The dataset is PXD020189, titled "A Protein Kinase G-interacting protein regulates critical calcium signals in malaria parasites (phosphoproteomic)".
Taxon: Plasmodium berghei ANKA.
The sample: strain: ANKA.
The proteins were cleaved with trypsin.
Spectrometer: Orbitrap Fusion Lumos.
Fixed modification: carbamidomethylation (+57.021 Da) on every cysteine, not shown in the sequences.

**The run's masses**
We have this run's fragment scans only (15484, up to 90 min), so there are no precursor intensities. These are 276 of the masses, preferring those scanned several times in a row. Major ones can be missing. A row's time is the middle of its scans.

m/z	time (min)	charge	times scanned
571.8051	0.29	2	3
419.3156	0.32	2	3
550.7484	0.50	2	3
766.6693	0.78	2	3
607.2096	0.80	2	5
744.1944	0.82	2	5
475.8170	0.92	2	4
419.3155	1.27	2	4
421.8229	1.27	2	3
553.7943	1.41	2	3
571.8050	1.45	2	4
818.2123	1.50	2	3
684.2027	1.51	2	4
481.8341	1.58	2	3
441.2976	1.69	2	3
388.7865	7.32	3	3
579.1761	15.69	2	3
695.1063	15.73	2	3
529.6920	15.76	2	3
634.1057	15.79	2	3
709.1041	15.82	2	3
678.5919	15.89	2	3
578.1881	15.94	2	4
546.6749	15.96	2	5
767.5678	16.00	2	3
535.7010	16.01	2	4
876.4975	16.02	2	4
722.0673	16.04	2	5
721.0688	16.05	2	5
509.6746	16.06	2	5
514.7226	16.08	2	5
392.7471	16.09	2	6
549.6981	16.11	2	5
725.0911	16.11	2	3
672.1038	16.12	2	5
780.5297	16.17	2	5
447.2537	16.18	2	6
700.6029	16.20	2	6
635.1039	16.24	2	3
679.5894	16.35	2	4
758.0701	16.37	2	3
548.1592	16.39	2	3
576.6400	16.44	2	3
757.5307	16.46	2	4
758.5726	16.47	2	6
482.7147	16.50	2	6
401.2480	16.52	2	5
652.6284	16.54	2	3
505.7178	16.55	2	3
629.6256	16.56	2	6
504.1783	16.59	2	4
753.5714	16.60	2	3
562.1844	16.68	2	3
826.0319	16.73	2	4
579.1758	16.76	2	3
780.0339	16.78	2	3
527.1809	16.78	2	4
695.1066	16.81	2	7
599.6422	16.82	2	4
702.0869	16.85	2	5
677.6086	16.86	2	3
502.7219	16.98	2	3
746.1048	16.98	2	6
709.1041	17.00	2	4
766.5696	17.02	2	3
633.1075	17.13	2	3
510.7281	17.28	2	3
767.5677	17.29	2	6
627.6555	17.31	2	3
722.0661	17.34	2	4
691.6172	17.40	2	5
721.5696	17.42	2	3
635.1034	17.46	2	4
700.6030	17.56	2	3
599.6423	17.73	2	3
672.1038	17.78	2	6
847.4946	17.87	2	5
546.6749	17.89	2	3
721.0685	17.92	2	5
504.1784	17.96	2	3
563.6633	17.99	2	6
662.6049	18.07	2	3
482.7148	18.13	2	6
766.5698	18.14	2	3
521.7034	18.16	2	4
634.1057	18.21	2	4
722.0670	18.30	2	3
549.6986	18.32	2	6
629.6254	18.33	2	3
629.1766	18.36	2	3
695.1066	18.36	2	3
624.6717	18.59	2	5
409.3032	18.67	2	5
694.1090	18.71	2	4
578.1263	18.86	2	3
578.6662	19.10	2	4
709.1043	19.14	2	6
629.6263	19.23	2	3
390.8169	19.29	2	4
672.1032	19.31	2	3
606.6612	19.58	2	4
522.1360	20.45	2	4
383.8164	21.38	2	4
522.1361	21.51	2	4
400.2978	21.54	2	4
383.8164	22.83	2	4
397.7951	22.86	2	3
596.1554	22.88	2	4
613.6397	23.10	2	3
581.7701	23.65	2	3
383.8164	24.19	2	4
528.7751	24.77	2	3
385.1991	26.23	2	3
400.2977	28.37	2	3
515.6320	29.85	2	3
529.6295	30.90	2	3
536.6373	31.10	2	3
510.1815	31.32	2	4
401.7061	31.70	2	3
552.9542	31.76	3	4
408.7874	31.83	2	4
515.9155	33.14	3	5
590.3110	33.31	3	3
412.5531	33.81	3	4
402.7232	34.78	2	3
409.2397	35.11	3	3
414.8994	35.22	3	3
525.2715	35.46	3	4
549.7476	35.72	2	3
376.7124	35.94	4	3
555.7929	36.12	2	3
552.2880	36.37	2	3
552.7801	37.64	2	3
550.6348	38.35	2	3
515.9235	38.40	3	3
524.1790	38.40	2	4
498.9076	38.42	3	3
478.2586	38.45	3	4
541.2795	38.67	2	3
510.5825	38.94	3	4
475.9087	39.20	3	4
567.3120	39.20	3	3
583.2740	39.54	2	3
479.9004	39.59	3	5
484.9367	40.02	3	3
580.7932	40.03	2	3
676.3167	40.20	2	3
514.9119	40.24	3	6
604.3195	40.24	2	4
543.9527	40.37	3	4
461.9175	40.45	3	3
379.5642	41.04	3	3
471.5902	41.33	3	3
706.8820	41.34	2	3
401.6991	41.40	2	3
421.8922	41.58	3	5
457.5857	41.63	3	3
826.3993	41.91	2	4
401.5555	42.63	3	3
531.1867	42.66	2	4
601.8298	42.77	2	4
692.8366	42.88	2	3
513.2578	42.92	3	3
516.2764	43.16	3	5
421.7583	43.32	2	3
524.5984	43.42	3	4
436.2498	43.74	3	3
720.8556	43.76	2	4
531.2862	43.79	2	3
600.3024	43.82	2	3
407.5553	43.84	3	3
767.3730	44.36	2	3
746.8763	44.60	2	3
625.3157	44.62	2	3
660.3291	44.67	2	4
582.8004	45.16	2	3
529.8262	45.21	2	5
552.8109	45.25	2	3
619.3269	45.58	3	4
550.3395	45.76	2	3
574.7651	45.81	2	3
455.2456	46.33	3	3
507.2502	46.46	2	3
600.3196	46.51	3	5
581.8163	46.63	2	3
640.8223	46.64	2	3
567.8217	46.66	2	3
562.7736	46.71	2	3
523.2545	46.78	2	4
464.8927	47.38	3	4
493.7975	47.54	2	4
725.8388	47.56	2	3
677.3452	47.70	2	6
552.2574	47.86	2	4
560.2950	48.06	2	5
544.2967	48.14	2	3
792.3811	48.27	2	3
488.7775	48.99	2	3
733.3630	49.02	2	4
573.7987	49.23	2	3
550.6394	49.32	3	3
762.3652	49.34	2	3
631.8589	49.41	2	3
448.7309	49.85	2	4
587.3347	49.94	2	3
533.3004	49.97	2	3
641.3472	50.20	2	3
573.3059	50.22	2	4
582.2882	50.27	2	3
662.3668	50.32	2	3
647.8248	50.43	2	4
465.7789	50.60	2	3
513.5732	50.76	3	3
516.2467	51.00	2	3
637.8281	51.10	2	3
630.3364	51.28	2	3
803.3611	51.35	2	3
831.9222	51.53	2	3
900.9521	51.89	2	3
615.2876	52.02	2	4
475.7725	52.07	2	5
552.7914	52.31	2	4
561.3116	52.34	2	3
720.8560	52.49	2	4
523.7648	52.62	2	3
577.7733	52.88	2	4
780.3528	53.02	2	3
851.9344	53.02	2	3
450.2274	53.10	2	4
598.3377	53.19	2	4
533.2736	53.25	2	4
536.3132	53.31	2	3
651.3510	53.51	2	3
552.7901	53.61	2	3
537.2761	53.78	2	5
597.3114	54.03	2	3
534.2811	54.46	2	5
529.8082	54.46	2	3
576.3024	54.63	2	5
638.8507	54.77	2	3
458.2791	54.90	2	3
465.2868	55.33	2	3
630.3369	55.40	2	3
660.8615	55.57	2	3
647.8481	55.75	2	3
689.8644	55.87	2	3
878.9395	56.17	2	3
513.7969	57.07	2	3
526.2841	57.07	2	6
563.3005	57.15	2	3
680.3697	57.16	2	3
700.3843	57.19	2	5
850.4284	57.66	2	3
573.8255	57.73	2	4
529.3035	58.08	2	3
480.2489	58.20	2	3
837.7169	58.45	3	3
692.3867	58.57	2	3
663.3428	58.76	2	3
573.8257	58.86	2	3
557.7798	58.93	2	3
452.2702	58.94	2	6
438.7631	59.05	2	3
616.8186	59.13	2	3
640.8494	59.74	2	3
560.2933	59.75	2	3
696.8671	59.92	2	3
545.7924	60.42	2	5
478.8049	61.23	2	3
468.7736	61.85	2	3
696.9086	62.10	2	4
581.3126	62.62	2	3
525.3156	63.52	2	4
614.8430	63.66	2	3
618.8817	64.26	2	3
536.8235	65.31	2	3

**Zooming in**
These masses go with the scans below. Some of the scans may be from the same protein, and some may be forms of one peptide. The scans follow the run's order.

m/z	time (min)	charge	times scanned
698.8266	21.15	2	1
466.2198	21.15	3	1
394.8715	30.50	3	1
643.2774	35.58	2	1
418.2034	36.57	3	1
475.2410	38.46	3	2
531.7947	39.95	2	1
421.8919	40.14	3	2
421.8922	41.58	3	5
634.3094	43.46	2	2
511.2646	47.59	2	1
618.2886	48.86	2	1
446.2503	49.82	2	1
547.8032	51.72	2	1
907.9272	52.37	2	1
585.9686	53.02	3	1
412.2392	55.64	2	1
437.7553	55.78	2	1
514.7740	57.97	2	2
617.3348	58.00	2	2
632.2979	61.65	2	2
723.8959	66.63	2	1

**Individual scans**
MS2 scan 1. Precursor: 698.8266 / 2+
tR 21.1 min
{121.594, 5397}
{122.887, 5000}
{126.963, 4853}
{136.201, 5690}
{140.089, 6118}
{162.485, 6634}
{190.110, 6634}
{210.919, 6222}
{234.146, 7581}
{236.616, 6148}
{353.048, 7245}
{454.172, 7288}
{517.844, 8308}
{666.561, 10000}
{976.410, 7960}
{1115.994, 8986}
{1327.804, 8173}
What each peak is:
| m/z | ion |
|---|---|
| 234.146 | y2 |
| 454.172 | b4 |
Peptide call: DNSHPNTNPSVSK, probability 0.60 / anything else, probability 0.40
From: DNA topoisomerase 2 (PBANKA_1011400, A0A509AJ99), if the peptide is right

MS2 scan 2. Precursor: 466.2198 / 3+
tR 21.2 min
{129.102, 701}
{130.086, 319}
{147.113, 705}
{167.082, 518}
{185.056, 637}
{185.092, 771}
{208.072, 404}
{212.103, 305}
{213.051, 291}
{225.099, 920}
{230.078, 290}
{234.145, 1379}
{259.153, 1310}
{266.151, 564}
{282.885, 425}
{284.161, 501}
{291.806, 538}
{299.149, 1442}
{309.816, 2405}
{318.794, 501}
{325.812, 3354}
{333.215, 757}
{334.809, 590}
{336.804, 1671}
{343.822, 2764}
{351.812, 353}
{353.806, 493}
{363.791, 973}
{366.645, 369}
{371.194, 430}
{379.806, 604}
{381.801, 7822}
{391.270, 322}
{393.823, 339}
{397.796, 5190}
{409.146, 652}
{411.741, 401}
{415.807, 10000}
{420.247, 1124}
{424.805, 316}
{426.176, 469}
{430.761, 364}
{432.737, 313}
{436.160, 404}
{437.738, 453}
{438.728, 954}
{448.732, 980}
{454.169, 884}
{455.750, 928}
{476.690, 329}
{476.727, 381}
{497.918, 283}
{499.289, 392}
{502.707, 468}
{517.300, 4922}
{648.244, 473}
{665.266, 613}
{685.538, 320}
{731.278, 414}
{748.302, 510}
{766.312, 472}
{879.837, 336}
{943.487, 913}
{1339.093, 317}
What each peak is:
| m/z | ion |
|---|---|
| 517.300 | y5 |
| 234.145 | y2 |
| 259.153 | y5++ |
| 420.247 | y4 |
| 943.487 | y9 |
| 454.169 | b4 |
| 333.215 | y3 |
| 147.113 | y1 |
| 129.102 | y1-H2O |
| 665.266 | b6 |
| 266.151 | int(PSV-H2O) |
| 748.302 | b7-H2O |
| 284.161 | int(PSV) |
| 648.244 | b6-NH3 |
| 766.312 | b7 |
| 426.176 | a4 |
| 371.194 | int(PSVS) |
| 436.160 | b4-H2O |
| 499.289 | y5-H2O |
| 130.086 | y1-NH3 |
| 213.051 | b2-NH3 |
| 230.078 | b2 |
Peptide call: DNSHPNTNPSVSK, probability 0.99
From: DNA topoisomerase 2 (PBANKA_1011400, A0A509AJ99)

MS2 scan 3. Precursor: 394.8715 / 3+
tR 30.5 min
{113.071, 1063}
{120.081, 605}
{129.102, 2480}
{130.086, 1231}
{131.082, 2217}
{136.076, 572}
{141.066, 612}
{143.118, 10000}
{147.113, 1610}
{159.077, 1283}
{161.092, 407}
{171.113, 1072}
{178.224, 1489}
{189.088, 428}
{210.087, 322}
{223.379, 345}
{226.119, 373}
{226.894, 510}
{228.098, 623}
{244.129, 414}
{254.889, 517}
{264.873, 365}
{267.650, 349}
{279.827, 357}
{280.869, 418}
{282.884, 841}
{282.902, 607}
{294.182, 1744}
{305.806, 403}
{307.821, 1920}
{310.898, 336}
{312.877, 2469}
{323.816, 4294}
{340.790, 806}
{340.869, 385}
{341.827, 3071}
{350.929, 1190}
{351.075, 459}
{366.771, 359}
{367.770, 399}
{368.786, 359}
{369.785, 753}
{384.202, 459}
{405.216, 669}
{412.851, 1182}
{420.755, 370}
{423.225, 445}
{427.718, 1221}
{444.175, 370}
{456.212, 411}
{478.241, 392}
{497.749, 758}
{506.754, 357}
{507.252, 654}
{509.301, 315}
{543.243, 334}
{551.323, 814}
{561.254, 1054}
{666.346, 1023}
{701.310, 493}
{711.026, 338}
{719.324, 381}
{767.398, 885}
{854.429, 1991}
What each peak is:
| m/z | ion |
|---|---|
| 143.118 | a2 |
| 129.102 | y1-H2O |
| 854.429 | y7 |
| 294.182 | y2 |
| 147.113 | y1 |
| 130.086 | y1-NH3 |
| 427.718 | y7++ |
| 171.113 | b2 |
| 666.346 | y5 |
| 767.398 | y6 |
| 551.323 | y4 |
| 497.749 | y9-H2O++ |
| 405.216 | y3-H2O |
| 120.081 | F immonium |
| 384.202 | y6++ |
| 423.225 | y3 |
| 478.241 | y8++ |
| 506.754 | y9++ |
| 267.650 | y4-NH3++ |
Peptide call: GLGTSTDKEFK, probability 0.99
From: DNA topoisomerase 2 (PBANKA_1011400, A0A509AJ99)

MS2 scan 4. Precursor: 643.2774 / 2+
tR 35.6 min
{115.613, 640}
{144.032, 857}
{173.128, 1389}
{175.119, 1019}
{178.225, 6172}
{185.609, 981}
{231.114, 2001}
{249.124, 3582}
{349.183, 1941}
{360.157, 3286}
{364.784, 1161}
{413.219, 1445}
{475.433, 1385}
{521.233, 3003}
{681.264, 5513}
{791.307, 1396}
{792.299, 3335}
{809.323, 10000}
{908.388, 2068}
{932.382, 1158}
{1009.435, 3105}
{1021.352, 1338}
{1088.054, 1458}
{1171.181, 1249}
What each peak is:
| m/z | ion |
|---|---|
| 809.323 | y7 |
| 681.264 | y6 |
| 249.124 | a2 |
| 792.299 | y7-NH3 |
| 360.157 | b3-H2O |
| 1009.435 | y9 |
| 521.233 | y5 |
| 908.388 | y8 |
| 349.183 | y3 |
| 791.307 | y7-H2O |
| 175.119 | y1 |
Peptide call: EFTVQCGDSSR, probability 0.99
From: DNA topoisomerase 2 (PBANKA_1011400, A0A509AJ99)

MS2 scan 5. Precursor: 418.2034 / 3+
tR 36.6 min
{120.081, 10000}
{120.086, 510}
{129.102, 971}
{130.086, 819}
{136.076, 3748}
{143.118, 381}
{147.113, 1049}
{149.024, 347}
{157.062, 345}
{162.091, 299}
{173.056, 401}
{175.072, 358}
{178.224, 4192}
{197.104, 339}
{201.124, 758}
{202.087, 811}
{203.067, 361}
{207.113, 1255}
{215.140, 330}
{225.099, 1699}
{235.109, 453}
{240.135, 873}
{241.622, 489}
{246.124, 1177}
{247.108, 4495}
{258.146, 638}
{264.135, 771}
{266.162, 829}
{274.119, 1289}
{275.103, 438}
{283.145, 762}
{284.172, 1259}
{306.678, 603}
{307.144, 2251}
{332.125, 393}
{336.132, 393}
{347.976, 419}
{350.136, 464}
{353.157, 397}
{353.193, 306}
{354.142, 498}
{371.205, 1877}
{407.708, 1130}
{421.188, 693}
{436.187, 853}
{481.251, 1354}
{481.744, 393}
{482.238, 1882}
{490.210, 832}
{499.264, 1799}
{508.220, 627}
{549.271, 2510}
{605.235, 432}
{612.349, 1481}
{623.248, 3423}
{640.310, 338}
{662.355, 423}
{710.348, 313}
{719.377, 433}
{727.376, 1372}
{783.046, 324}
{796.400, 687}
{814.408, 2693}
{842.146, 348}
What each peak is:
| m/z | ion |
|---|---|
| 120.081 | F immonium |
| 136.076 | Y immonium |
| 623.248 | b5-H2O |
| 814.408 | y7 |
| 482.238 | y4-NH3 |
| 371.205 | y3 |
| 499.264 | y4 |
| 225.099 | int(SH) |
| 612.349 | y5 |
| 727.376 | y6 |
| 481.251 | y4-H2O |
| 274.119 | b2-H2O |
| 284.172 | y2 |
| 207.113 | int(FS-CO) |
| 407.708 | y7++ |
| 147.113 | y1 |
| 129.102 | y1-H2O |
| 266.162 | y2-H2O |
| 130.086 | y1-NH3 |
| 264.135 | a2 |
| 421.188 | b3-H2O |
| 796.400 | y7-H2O |
| 508.220 | b4-H2O |
| 306.678 | y5++ |
| 241.622 | y4-NH3++ |
| 350.136 | int(FSD) |
| 235.109 | int(FS) |
| 275.103 | b2-NH3 |
| 353.157 | int(QSH) |
| 332.125 | int(FSD-H2O) |
| 203.067 | int(SD) |
| 175.072 | int(SD-CO) |
| 197.104 | int(SH-CO) |
| 710.348 | y6-NH3 |
| 353.193 | y3-H2O |
Peptide call: QYFSDIQSHK, probability 0.99
From: DNA topoisomerase 2 (PBANKA_1011400, A0A509AJ99)

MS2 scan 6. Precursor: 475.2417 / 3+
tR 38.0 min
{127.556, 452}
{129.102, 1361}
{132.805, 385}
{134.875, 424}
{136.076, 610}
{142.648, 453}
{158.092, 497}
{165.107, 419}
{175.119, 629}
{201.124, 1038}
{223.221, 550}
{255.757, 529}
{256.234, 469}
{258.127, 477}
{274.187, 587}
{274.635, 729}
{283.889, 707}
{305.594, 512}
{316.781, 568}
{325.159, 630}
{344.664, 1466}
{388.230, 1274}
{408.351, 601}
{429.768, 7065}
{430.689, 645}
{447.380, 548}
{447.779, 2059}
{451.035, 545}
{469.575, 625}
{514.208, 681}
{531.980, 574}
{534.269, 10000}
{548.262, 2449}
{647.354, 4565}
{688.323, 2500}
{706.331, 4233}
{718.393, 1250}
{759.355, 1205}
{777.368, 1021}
What each peak is:
| m/z | ion |
|---|---|
| 534.269 | b4 |
| 647.354 | b5 |
| 706.331 | y6 |
| 688.323 | y6-H2O |
| 548.262 | y4 |
| 344.664 | y6-H2O++ |
| 388.230 | y3 |
| 718.393 | b6 |
| 759.355 | y7-H2O |
| 777.368 | y7 |
| 274.635 | y4++ |
| 325.159 | y5++ |
| 175.119 | y1 |
| 136.076 | Y immonium |
| 274.187 | y2 |
| 158.092 | y1-NH3 |
Peptide call: RVYDLAGTCNVR, probability 0.99
From: DNA topoisomerase 2 (PBANKA_1011400, A0A509AJ99)

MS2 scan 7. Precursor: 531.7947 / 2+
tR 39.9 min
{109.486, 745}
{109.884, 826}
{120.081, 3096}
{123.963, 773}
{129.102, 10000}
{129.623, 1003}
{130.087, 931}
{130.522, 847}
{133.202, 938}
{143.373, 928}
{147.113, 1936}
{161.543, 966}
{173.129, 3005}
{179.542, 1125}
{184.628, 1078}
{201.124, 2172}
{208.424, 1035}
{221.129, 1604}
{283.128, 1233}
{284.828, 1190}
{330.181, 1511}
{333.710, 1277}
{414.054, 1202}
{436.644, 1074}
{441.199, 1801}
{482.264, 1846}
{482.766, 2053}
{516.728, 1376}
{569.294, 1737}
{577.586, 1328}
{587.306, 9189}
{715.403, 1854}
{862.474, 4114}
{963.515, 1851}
What each peak is:
| m/z | ion |
|---|---|
| 129.102 | y1-H2O |
| 587.306 | y5 |
| 862.474 | y7 |
| 120.081 | F immonium |
| 173.129 | a2 |
| 201.124 | b2 |
| 482.766 | y8++ iso1 |
| 147.113 | y1 |
| 715.403 | y6 |
| 963.515 | y8 |
| 482.264 | y8++ |
| 441.199 | int(PDLD) |
| 569.294 | y5-H2O |
| 330.181 | b3-H2O |
| 130.087 | y1-NH3 |
Peptide call: VTFKPDLDK, probability 0.99
From: DNA topoisomerase 2 (PBANKA_1011400, A0A509AJ99)

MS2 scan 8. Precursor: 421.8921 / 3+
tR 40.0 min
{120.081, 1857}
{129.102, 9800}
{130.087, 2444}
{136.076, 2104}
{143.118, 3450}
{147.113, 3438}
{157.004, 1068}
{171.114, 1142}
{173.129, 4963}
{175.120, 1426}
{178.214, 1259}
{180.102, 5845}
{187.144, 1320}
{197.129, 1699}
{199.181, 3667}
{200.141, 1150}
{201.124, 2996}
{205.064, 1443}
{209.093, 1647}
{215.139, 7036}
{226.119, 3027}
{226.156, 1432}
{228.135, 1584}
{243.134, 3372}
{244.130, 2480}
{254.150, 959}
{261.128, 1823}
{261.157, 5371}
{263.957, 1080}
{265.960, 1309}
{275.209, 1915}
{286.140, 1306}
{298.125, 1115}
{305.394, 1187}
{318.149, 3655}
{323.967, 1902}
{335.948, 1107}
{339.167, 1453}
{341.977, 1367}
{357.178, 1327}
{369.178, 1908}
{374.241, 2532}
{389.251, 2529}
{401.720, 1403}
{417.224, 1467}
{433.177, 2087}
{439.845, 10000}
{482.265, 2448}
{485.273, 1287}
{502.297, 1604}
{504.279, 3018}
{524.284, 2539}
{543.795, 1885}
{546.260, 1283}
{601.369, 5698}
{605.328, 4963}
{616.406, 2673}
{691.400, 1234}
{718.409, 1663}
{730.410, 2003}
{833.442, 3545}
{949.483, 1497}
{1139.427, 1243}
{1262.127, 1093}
What each peak is:
| m/z | ion |
|---|---|
| 129.102 | y1-H2O |
| 261.157 | y2 |
| 605.328 | y5 |
| 318.149 | b3 |
| 833.442 | y7 |
| 147.113 | y1 |
| 504.279 | y4 |
| 389.251 | y3 |
| 244.130 | y2-NH3 |
| 482.265 | b5-CH4SO |
| 130.087 | y1-NH3 |
| 433.177 | int(M(ox)GLD) |
| 261.128 | b2 |
| 197.129 | b2-CH4SO |
| 718.409 | y6 |
| 417.224 | y7++ |
| 286.140 | int(GLD) |
| 546.260 | b5 |
| 254.150 | b3-CH4SO |
Peptide call: IM(ox)GLDITDKNK, probability 0.99
From: DNA topoisomerase 2 (PBANKA_1011400, A0A509AJ99)

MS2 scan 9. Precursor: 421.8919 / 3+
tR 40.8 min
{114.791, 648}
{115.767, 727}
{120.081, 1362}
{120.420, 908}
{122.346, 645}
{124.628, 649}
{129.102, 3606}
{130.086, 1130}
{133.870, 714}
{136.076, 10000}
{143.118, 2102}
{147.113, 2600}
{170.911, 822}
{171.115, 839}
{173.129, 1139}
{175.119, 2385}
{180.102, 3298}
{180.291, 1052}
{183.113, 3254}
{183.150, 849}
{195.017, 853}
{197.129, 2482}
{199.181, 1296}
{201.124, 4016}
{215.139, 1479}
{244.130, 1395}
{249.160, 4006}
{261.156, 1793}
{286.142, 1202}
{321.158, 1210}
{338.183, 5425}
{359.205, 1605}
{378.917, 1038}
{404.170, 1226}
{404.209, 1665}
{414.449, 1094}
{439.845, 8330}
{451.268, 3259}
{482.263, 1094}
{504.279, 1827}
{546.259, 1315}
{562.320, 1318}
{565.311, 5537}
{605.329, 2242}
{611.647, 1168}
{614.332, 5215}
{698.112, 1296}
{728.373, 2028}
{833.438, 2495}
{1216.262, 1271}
The same precursor as scan 8. Shared peaks include that scan's b5, y1, y2, y4, y5 and y7.
What each peak is:
| m/z | ion |
|---|---|
| 129.102 | y1-H2O |
| 147.113 | y1 |
| 833.438 | y7 |
| 197.129 | b2-CH4SO |
| 605.329 | y5 |
| 504.279 | y4 |
| 261.156 | y2 |
| 244.130 | y2-NH3 |
| 546.259 | b5 |
| 130.086 | y1-NH3 |
| 482.263 | b5-CH4SO |
Peptide call: IM(ox)GLDITDKNK, probability 0.90
From: DNA topoisomerase 2 (PBANKA_1011400, A0A509AJ99)

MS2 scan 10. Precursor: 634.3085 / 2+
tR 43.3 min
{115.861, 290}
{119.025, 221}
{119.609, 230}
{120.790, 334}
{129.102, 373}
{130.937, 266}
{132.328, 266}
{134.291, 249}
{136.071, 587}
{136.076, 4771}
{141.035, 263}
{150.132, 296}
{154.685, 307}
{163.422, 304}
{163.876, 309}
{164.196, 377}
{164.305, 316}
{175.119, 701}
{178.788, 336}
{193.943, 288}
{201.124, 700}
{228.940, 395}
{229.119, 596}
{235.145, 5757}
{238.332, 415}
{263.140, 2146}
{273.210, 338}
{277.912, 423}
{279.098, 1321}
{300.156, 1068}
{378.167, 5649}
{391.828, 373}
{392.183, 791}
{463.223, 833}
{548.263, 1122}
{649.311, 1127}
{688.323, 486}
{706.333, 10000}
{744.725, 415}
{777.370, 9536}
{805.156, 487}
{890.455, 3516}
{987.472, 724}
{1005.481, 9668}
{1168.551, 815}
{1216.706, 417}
Compared with scan 6, this peptide measures about 156.10 Da lighter. The peaks in common include scan 6's y1, y4, y6 and y7. Moved by the same mass: scan 6's b4 to 378.167 (b3 here).
What each peak is:
| m/z | ion |
|---|---|
| 706.333 | y6 |
| 1005.481 | y9 |
| 777.370 | y7 |
| 235.145 | a2 |
| 378.167 | b3 |
| 136.076 | Y immonium |
| 890.455 | y8 |
| 263.140 | b2 |
| 279.098 | int(YD) |
| 649.311 | y5 |
| 548.263 | y4 |
| 300.156 | int(DLA) |
| 463.223 | int(YDLA) |
| 1168.551 | y10 |
| 392.183 | int(YDL) |
| 987.472 | y9-H2O |
| 175.119 | y1 |
| 201.124 | int(DL-CO) |
| 229.119 | int(DL) |
| 688.323 | y6-H2O |
Peptide call: VYDLAGTCNVR, probability 0.99
From: DNA topoisomerase 2 (PBANKA_1011400, A0A509AJ99)

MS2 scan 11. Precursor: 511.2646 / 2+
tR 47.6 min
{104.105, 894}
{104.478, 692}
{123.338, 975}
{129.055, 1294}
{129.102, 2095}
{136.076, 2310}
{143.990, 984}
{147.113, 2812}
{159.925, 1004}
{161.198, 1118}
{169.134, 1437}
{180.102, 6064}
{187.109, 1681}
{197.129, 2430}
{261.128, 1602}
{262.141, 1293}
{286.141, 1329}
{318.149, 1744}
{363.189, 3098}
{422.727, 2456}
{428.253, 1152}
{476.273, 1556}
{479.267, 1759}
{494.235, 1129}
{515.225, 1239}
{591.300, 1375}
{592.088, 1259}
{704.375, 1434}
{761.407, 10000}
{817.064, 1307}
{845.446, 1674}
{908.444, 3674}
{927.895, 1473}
Compared with scan 9, the neutral mass is about 242.14 Da lighter. The peaks in common include scan 9's y1. Moved by the same mass: scan 9's y4 to 262.141 (y2 here), y5 to 363.189 (y3 here), y7 to 591.300 (y5 here).
What each peak is:
| m/z | ion |
|---|---|
| 761.407 | y7 |
| 908.444 | y8 |
| 363.189 | y3 |
| 147.113 | y1 |
| 197.129 | b2-CH4SO |
| 129.102 | y1-H2O |
| 479.267 | precursor-CH4SO++ |
| 318.149 | b3 |
| 261.128 | b2 |
| 476.273 | y4 |
| 591.300 | y5 |
| 286.141 | int(GLD) |
| 262.141 | y2 |
Peptide call: IM(ox)GLDITDK, probability 0.99
From: DNA topoisomerase 2 (PBANKA_1011400, A0A509AJ99)

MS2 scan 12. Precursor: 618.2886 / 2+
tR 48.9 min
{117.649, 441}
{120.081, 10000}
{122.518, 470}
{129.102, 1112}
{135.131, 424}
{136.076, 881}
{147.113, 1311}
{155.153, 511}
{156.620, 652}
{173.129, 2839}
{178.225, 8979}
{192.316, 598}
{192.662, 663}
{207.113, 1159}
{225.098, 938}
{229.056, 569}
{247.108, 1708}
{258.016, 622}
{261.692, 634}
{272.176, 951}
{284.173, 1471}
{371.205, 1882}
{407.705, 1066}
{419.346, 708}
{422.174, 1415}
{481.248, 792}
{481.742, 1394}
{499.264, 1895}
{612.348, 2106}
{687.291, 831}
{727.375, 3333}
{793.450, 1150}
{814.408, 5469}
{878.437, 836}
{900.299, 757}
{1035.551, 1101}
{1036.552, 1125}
Against scan 5, this peptide measures about 17.03 Da lighter. Recurring here: that scan's y1, y2, y3, y4, y5, y6, y7 and y7++.
What each peak is:
| m/z | ion |
|---|---|
| 120.081 | F immonium |
| 814.408 | y7 |
| 727.375 | y6 |
| 612.348 | y5 |
| 499.264 | y4 |
| 371.205 | y3 |
| 247.108 | a2 |
| 284.173 | y2 |
| 422.174 | b3 |
| 147.113 | y1 |
| 129.102 | y1-H2O |
| 407.705 | y7++ |
| 225.098 | int(SH) |
| 136.076 | Y immonium |
Peptide call: (pyro)-QYFSDIQSHK, probability 0.99
From: DNA topoisomerase 2 (PBANKA_1011400, A0A509AJ99)

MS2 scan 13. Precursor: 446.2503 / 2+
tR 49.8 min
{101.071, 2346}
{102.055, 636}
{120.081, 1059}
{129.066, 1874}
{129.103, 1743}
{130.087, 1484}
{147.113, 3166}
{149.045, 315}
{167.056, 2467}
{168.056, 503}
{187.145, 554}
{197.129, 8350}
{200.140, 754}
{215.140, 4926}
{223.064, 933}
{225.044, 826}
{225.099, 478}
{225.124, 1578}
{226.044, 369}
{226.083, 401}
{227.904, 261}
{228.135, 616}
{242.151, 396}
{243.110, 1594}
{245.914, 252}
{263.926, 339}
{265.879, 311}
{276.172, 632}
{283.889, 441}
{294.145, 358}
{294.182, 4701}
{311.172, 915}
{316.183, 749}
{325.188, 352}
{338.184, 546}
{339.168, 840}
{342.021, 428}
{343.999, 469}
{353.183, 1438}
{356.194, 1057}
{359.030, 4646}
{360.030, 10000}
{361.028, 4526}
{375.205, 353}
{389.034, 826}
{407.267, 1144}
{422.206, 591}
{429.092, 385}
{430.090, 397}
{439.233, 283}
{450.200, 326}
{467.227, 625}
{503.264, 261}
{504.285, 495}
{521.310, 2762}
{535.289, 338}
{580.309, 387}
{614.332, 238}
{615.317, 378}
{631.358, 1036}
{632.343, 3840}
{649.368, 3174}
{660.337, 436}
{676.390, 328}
What each peak is:
| m/z | ion |
|---|---|
| 215.140 | a2 |
| 294.182 | y2 |
| 632.343 | y5-NH3 |
| 649.368 | y5 |
| 147.113 | y1 |
| 521.310 | y4 |
| 101.071 | Q immonium |
| 129.103 | y1-H2O |
| 225.124 | b2-H2O |
| 130.087 | y1-NH3 |
| 353.183 | b3-H2O |
| 407.267 | y3 |
| 120.081 | F immonium |
| 356.194 | int(IQN) |
| 102.055 | a1 |
| 276.172 | y2-H2O |
| 467.227 | b4-H2O |
| 504.285 | y4-NH3 |
| 580.309 | b5-H2O |
| 375.205 | int(NIF) |
| 325.188 | y5++ |
| 503.264 | int(QNIF) |
Peptide call: EIQNIFK, probability 0.95
From: DNA topoisomerase 2 (PBANKA_1011400, A0A509AJ99)

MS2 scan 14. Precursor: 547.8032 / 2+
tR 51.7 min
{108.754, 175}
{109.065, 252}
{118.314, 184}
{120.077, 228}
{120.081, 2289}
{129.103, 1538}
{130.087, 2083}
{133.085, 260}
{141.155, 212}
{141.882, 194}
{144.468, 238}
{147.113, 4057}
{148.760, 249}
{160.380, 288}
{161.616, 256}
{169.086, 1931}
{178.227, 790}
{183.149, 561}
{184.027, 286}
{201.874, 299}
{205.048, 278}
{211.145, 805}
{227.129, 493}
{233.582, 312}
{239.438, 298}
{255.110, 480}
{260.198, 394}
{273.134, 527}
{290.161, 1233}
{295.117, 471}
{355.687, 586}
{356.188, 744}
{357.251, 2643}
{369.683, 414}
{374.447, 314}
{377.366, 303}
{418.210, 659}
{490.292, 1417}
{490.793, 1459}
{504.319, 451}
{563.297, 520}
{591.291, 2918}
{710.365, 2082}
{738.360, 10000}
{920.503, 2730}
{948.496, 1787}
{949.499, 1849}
What each peak is:
| m/z | ion |
|---|---|
| 738.360 | b6 |
| 147.113 | y1 |
| 591.291 | b5 |
| 920.503 | a8 |
| 357.251 | y3 |
| 120.081 | F immonium |
| 130.087 | y1-NH3 |
| 710.365 | a6 |
| 949.499 | b8 iso1 |
| 948.496 | b8 |
| 129.103 | y1-H2O |
| 490.793 | y8++ iso1 |
| 490.292 | y8++ |
| 211.145 | int(PL) |
| 418.210 | b7++ |
| 183.149 | int(PL-CO) |
| 563.297 | a5 |
| 255.110 | b2-NH3 |
| 504.319 | y4 |
| 369.683 | b6++ |
| 260.198 | y2 |
Peptide call: DRYGVFPLK, probability 0.99
From: DNA topoisomerase 2 (PBANKA_1011400, A0A509AJ99)

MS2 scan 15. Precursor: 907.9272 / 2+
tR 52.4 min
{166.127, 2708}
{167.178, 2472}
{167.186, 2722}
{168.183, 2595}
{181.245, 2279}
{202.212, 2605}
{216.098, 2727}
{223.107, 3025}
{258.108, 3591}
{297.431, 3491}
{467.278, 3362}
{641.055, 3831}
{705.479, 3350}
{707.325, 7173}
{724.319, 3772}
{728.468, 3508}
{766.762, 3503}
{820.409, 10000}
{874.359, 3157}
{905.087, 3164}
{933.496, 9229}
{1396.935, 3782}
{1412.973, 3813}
What each peak is:
| m/z | ion |
|---|---|
| 820.409 | y8 |
| 933.496 | y9 |
| 707.325 | y7 |
| 223.107 | a2 |
Peptide call: YSQECTLILTEGDSAK, probability 0.60 / anything else, probability 0.40
From: DNA topoisomerase 2 (PBANKA_1011400, A0A509AJ99), if the peptide is right

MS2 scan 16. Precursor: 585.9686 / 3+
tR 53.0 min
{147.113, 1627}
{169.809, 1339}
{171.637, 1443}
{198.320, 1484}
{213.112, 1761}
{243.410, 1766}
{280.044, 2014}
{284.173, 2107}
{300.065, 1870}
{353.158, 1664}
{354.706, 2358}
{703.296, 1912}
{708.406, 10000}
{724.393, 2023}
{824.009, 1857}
What each peak is:
| m/z | ion |
|---|---|
| 708.406 | y6 |
| 354.706 | y6++ |
| 284.173 | y2 |
| 147.113 | y1 |
Peptide call: ISVYNDGEGIPVDIHK, probability 0.60 / anything else, probability 0.40
From: DNA topoisomerase 2 (PBANKA_1011400, A0A509AJ99), if the peptide is right

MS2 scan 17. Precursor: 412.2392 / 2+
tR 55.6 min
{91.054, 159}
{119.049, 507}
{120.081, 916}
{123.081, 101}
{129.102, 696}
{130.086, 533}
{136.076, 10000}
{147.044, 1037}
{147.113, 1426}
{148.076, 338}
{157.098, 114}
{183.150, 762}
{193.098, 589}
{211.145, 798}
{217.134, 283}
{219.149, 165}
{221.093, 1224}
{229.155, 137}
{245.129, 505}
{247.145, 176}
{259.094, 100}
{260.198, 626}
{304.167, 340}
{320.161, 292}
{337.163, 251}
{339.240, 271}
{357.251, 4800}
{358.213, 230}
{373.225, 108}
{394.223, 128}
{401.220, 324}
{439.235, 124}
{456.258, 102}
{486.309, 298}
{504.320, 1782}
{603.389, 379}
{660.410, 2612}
Against scan 14, this peptide measures about 271.13 Da lighter. Recurring here: that scan's y1, y2, y3 and y4. Shifted by that mass: scan 14's b5 to 320.161 (b3 here).
What each peak is:
| m/z | ion |
|---|---|
| 136.076 | Y immonium |
| 357.251 | y3 |
| 660.410 | y6 |
| 504.320 | y4 |
| 147.113 | y1 |
| 221.093 | b2 |
| 120.081 | F immonium |
| 211.145 | int(PL) |
| 183.150 | int(PL-CO) |
| 129.102 | y1-H2O |
| 260.198 | y2 |
| 193.098 | a2 |
| 130.086 | y1-NH3 |
| 245.129 | int(FP) |
| 603.389 | y5 |
| 304.167 | int(GVF) |
| 401.220 | int(GVFP) |
| 486.309 | y4-H2O |
| 320.161 | b3 |
| 217.134 | int(FP-CO) |
| 339.240 | y3-H2O |
| 358.213 | int(FPL) |
| 247.145 | int(VF) |
| 219.149 | int(VF-CO) |
| 157.098 | int(GV) |
Peptide call: YGVFPLK, probability 0.99
From: DNA topoisomerase 2 (PBANKA_1011400, A0A509AJ99)

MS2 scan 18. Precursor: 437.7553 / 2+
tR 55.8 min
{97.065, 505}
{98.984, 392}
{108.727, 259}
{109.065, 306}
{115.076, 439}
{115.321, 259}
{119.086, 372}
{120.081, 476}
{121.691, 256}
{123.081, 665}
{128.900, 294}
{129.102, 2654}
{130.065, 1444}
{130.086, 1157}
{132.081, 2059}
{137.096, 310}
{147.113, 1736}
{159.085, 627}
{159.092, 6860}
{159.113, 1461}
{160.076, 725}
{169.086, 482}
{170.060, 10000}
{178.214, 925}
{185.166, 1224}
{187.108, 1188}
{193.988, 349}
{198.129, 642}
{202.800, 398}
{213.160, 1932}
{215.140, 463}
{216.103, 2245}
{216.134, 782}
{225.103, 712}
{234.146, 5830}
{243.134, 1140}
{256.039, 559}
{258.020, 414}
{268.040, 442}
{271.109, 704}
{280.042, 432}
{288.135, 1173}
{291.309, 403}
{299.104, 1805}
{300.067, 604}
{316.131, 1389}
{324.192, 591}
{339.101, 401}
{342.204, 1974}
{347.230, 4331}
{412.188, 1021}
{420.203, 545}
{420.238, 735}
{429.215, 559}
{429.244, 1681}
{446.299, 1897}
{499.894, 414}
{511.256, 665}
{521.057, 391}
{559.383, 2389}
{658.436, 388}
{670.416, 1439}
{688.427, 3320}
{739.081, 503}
What each peak is:
| m/z | ion |
|---|---|
| 159.092 | W immonium |
| 234.146 | y2 |
| 347.230 | y3 |
| 688.427 | y6 |
| 129.102 | y1-H2O |
| 559.383 | y5 |
| 342.204 | int(EIV) |
| 213.160 | int(IV) |
| 446.299 | y4 |
| 147.113 | y1 |
| 429.244 | precursor-NH3++ |
| 670.416 | y6-H2O |
| 316.131 | b2 |
| 185.166 | int(IV-CO) |
| 288.135 | a2 |
| 130.086 | y1-NH3 |
| 243.134 | int(EI) |
| 216.134 | y2-H2O |
| 324.192 | int(EIV-H2O) |
| 429.215 | b3 |
| 215.140 | y4-NH3++ |
Peptide call: WEIVISK, probability 0.99
From: DNA topoisomerase 2 (PBANKA_1011400, A0A509AJ99)

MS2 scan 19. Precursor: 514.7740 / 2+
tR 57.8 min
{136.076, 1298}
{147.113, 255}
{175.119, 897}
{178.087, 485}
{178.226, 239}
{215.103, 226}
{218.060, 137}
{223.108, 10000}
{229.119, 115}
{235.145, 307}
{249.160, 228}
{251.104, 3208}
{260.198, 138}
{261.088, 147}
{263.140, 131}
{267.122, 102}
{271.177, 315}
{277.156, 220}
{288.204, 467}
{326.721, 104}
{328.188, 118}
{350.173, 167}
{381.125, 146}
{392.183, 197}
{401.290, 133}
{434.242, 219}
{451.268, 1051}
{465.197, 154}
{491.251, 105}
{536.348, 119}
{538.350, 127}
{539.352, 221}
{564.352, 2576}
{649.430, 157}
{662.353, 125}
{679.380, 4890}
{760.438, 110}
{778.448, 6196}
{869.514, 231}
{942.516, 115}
What each peak is:
| m/z | ion |
|---|---|
| 223.108 | a2 |
| 778.448 | y6 |
| 679.380 | y5 |
| 251.104 | b2 |
| 564.352 | y4 |
| 136.076 | Y immonium |
| 451.268 | y3 |
| 175.119 | y1 |
| 288.204 | y2 |
| 271.177 | y2-NH3 |
| 235.145 | int(YV-CO) |
| 249.160 | int(LY-CO) |
| 215.103 | int(VD) |
| 277.156 | int(LY) |
| 434.242 | y3-NH3 |
| 392.183 | int(DLY) |
| 350.173 | b3 |
| 465.197 | b4 |
| 263.140 | int(YV) |
| 662.353 | y5-NH3 |
| 328.188 | int(VDL) |
| 229.119 | int(DL) |
| 760.438 | y6-H2O |
| 491.251 | int(YVDL) |
Peptide call: SYVDLYLR, probability 0.99
From: DNA topoisomerase 2 (PBANKA_1011400, A0A509AJ99)
Apparently also in the isolation window: CGYIYLIK, charge 2, m/z 515.28; its peaks: y1 147.113, b2 218.060, y2 260.198, b3 381.125, y4 536.348, y5 649.430, y7 869.514

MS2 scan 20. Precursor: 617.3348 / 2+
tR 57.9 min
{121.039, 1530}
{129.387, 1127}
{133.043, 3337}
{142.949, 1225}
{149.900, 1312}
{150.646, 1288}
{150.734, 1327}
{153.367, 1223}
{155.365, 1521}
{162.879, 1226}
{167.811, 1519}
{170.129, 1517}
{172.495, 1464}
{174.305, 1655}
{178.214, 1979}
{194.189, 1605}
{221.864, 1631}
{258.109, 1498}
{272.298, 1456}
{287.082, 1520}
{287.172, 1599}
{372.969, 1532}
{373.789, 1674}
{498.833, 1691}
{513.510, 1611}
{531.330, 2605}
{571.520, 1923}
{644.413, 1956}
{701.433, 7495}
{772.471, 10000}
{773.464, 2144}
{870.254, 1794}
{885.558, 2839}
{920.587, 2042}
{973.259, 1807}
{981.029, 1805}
What each peak is:
| m/z | ion |
|---|---|
| 772.471 | y8 |
| 701.433 | y7 |
| 133.043 | C(cam) immonium |
| 885.558 | y9 |
| 531.330 | y5 |
| 644.413 | y6 |
Peptide call: TSCLAGLSIVGR, probability 0.90
From: DNA topoisomerase 2 (PBANKA_1011400, A0A509AJ99)

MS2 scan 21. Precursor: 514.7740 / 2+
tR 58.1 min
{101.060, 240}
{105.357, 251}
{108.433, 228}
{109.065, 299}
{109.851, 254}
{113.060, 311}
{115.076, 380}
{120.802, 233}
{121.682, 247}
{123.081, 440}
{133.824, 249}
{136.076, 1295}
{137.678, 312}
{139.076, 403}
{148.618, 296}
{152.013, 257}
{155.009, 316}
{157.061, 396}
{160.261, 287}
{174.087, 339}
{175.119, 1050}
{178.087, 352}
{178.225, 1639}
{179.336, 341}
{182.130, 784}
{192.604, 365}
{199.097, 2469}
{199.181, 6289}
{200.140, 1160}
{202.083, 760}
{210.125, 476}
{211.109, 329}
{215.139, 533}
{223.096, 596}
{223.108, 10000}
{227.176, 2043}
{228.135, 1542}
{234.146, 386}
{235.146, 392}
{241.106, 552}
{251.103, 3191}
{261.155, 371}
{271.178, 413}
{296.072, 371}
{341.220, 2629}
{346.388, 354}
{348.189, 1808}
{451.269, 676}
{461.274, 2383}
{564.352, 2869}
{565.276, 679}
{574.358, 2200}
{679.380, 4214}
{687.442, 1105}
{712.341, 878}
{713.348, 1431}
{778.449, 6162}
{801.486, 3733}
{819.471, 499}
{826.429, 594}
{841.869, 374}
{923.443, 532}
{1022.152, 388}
The same precursor as scan 19 and at about the same time. Recurring here: that scan's b2, y1, y3, y4, y5 and y6.
What each peak is:
| m/z | ion |
|---|---|
| 223.108 | a2 |
| 778.449 | y6 |
| 679.380 | y5 |
| 251.103 | b2 |
| 564.352 | y4 |
| 136.076 | Y immonium |
| 175.119 | y1 |
| 451.269 | y3 |
| 271.178 | y2-NH3 |
Peptide call: SYVDLYLR, probability 0.99
From: DNA topoisomerase 2 (PBANKA_1011400, A0A509AJ99)
Apparently also in the isolation window: LINIIINSK, charge 2, m/z 514.33; its peaks: b2 227.176, y2 234.146, b3 341.220, y3 348.189, y4 461.274, y5 574.358, y6 687.442, y7 801.486

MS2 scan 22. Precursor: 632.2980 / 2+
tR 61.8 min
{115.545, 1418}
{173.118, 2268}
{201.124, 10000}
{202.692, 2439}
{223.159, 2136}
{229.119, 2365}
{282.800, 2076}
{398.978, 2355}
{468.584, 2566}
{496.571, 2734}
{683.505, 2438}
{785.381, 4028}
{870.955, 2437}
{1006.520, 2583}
What each peak is:
| m/z | ion |
|---|---|
| 201.124 | a2 |
| 785.381 | y6 |
| 229.119 | b2 |
Peptide call: DLSYYDFVNK, probability 0.60 / anything else, probability 0.40
From: DNA topoisomerase 2 (PBANKA_1011400, A0A509AJ99), if the peptide is right

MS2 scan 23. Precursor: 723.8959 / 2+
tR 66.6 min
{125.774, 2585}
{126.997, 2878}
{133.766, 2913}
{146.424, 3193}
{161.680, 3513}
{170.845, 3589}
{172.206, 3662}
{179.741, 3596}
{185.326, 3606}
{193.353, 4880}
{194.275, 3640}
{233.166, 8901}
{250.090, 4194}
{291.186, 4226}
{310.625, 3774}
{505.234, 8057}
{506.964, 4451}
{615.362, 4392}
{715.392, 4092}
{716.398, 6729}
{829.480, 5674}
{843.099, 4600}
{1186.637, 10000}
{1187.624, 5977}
What each peak is:
| m/z | ion |
|---|---|
| 1186.637 | y11 |
| 233.166 | a2 |
| 505.234 | b4 |
| 716.398 | y7 |
| 829.480 | y8 |
| 715.392 | precursor-NH3++ |
Peptide call: IFDEIIVNAADVK, probability 0.90
From: DNA topoisomerase 2 (PBANKA_1011400, A0A509AJ99)

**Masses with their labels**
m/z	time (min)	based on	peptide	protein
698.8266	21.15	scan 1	DNSHPNTNPSVSK (uncertain)	DNA topoisomerase 2 (A0A509AJ99), if the peptide is right
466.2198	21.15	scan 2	DNSHPNTNPSVSK	DNA topoisomerase 2 (A0A509AJ99)
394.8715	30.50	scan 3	GLGTSTDKEFK	DNA topoisomerase 2 (A0A509AJ99)
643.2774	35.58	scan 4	EFTVQCGDSSR	DNA topoisomerase 2 (A0A509AJ99)
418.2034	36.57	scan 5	QYFSDIQSHK	DNA topoisomerase 2 (A0A509AJ99)
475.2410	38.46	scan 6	RVYDLAGTCNVR	DNA topoisomerase 2 (A0A509AJ99)
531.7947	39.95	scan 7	VTFKPDLDK	DNA topoisomerase 2 (A0A509AJ99)
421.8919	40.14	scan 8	IM(ox)GLDITDKNK	DNA topoisomerase 2 (A0A509AJ99)
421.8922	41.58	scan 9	IM(ox)GLDITDKNK	DNA topoisomerase 2 (A0A509AJ99)
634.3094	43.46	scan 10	VYDLAGTCNVR	DNA topoisomerase 2 (A0A509AJ99)
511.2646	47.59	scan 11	IM(ox)GLDITDK	DNA topoisomerase 2 (A0A509AJ99)
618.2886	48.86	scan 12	(pyro)-QYFSDIQSHK	DNA topoisomerase 2 (A0A509AJ99)
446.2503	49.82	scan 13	EIQNIFK	DNA topoisomerase 2 (A0A509AJ99)
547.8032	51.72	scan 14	DRYGVFPLK	DNA topoisomerase 2 (A0A509AJ99)
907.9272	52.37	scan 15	YSQECTLILTEGDSAK (uncertain)	DNA topoisomerase 2 (A0A509AJ99), if the peptide is right
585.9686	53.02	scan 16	ISVYNDGEGIPVDIHK (uncertain)	DNA topoisomerase 2 (A0A509AJ99), if the peptide is right
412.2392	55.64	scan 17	YGVFPLK	DNA topoisomerase 2 (A0A509AJ99)
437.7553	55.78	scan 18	WEIVISK	DNA topoisomerase 2 (A0A509AJ99)
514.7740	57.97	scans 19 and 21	SYVDLYLR	DNA topoisomerase 2 (A0A509AJ99)
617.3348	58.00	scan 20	TSCLAGLSIVGR	DNA topoisomerase 2 (A0A509AJ99)
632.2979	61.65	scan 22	DLSYYDFVNK (uncertain)	DNA topoisomerase 2 (A0A509AJ99), if the peptide is right
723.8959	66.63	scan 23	IFDEIIVNAADVK	DNA topoisomerase 2 (A0A509AJ99)

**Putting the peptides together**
- Scans 2, 3, 4, 5, 6, 7, 8, 9, 10, 11, 12, 13, 14, 17, 18, 19, 20, 21 and 23: 16 peptides of DNA topoisomerase 2 (PBANKA_1011400, A0A509AJ99). These scans cover residues 62-74, 159-169, 200-208, 225-236, 251-271, 337-343, 511-531, 550-567 and 657-677 of its 1472 residues. Scans 1, 15, 16 and 22 may belong here too.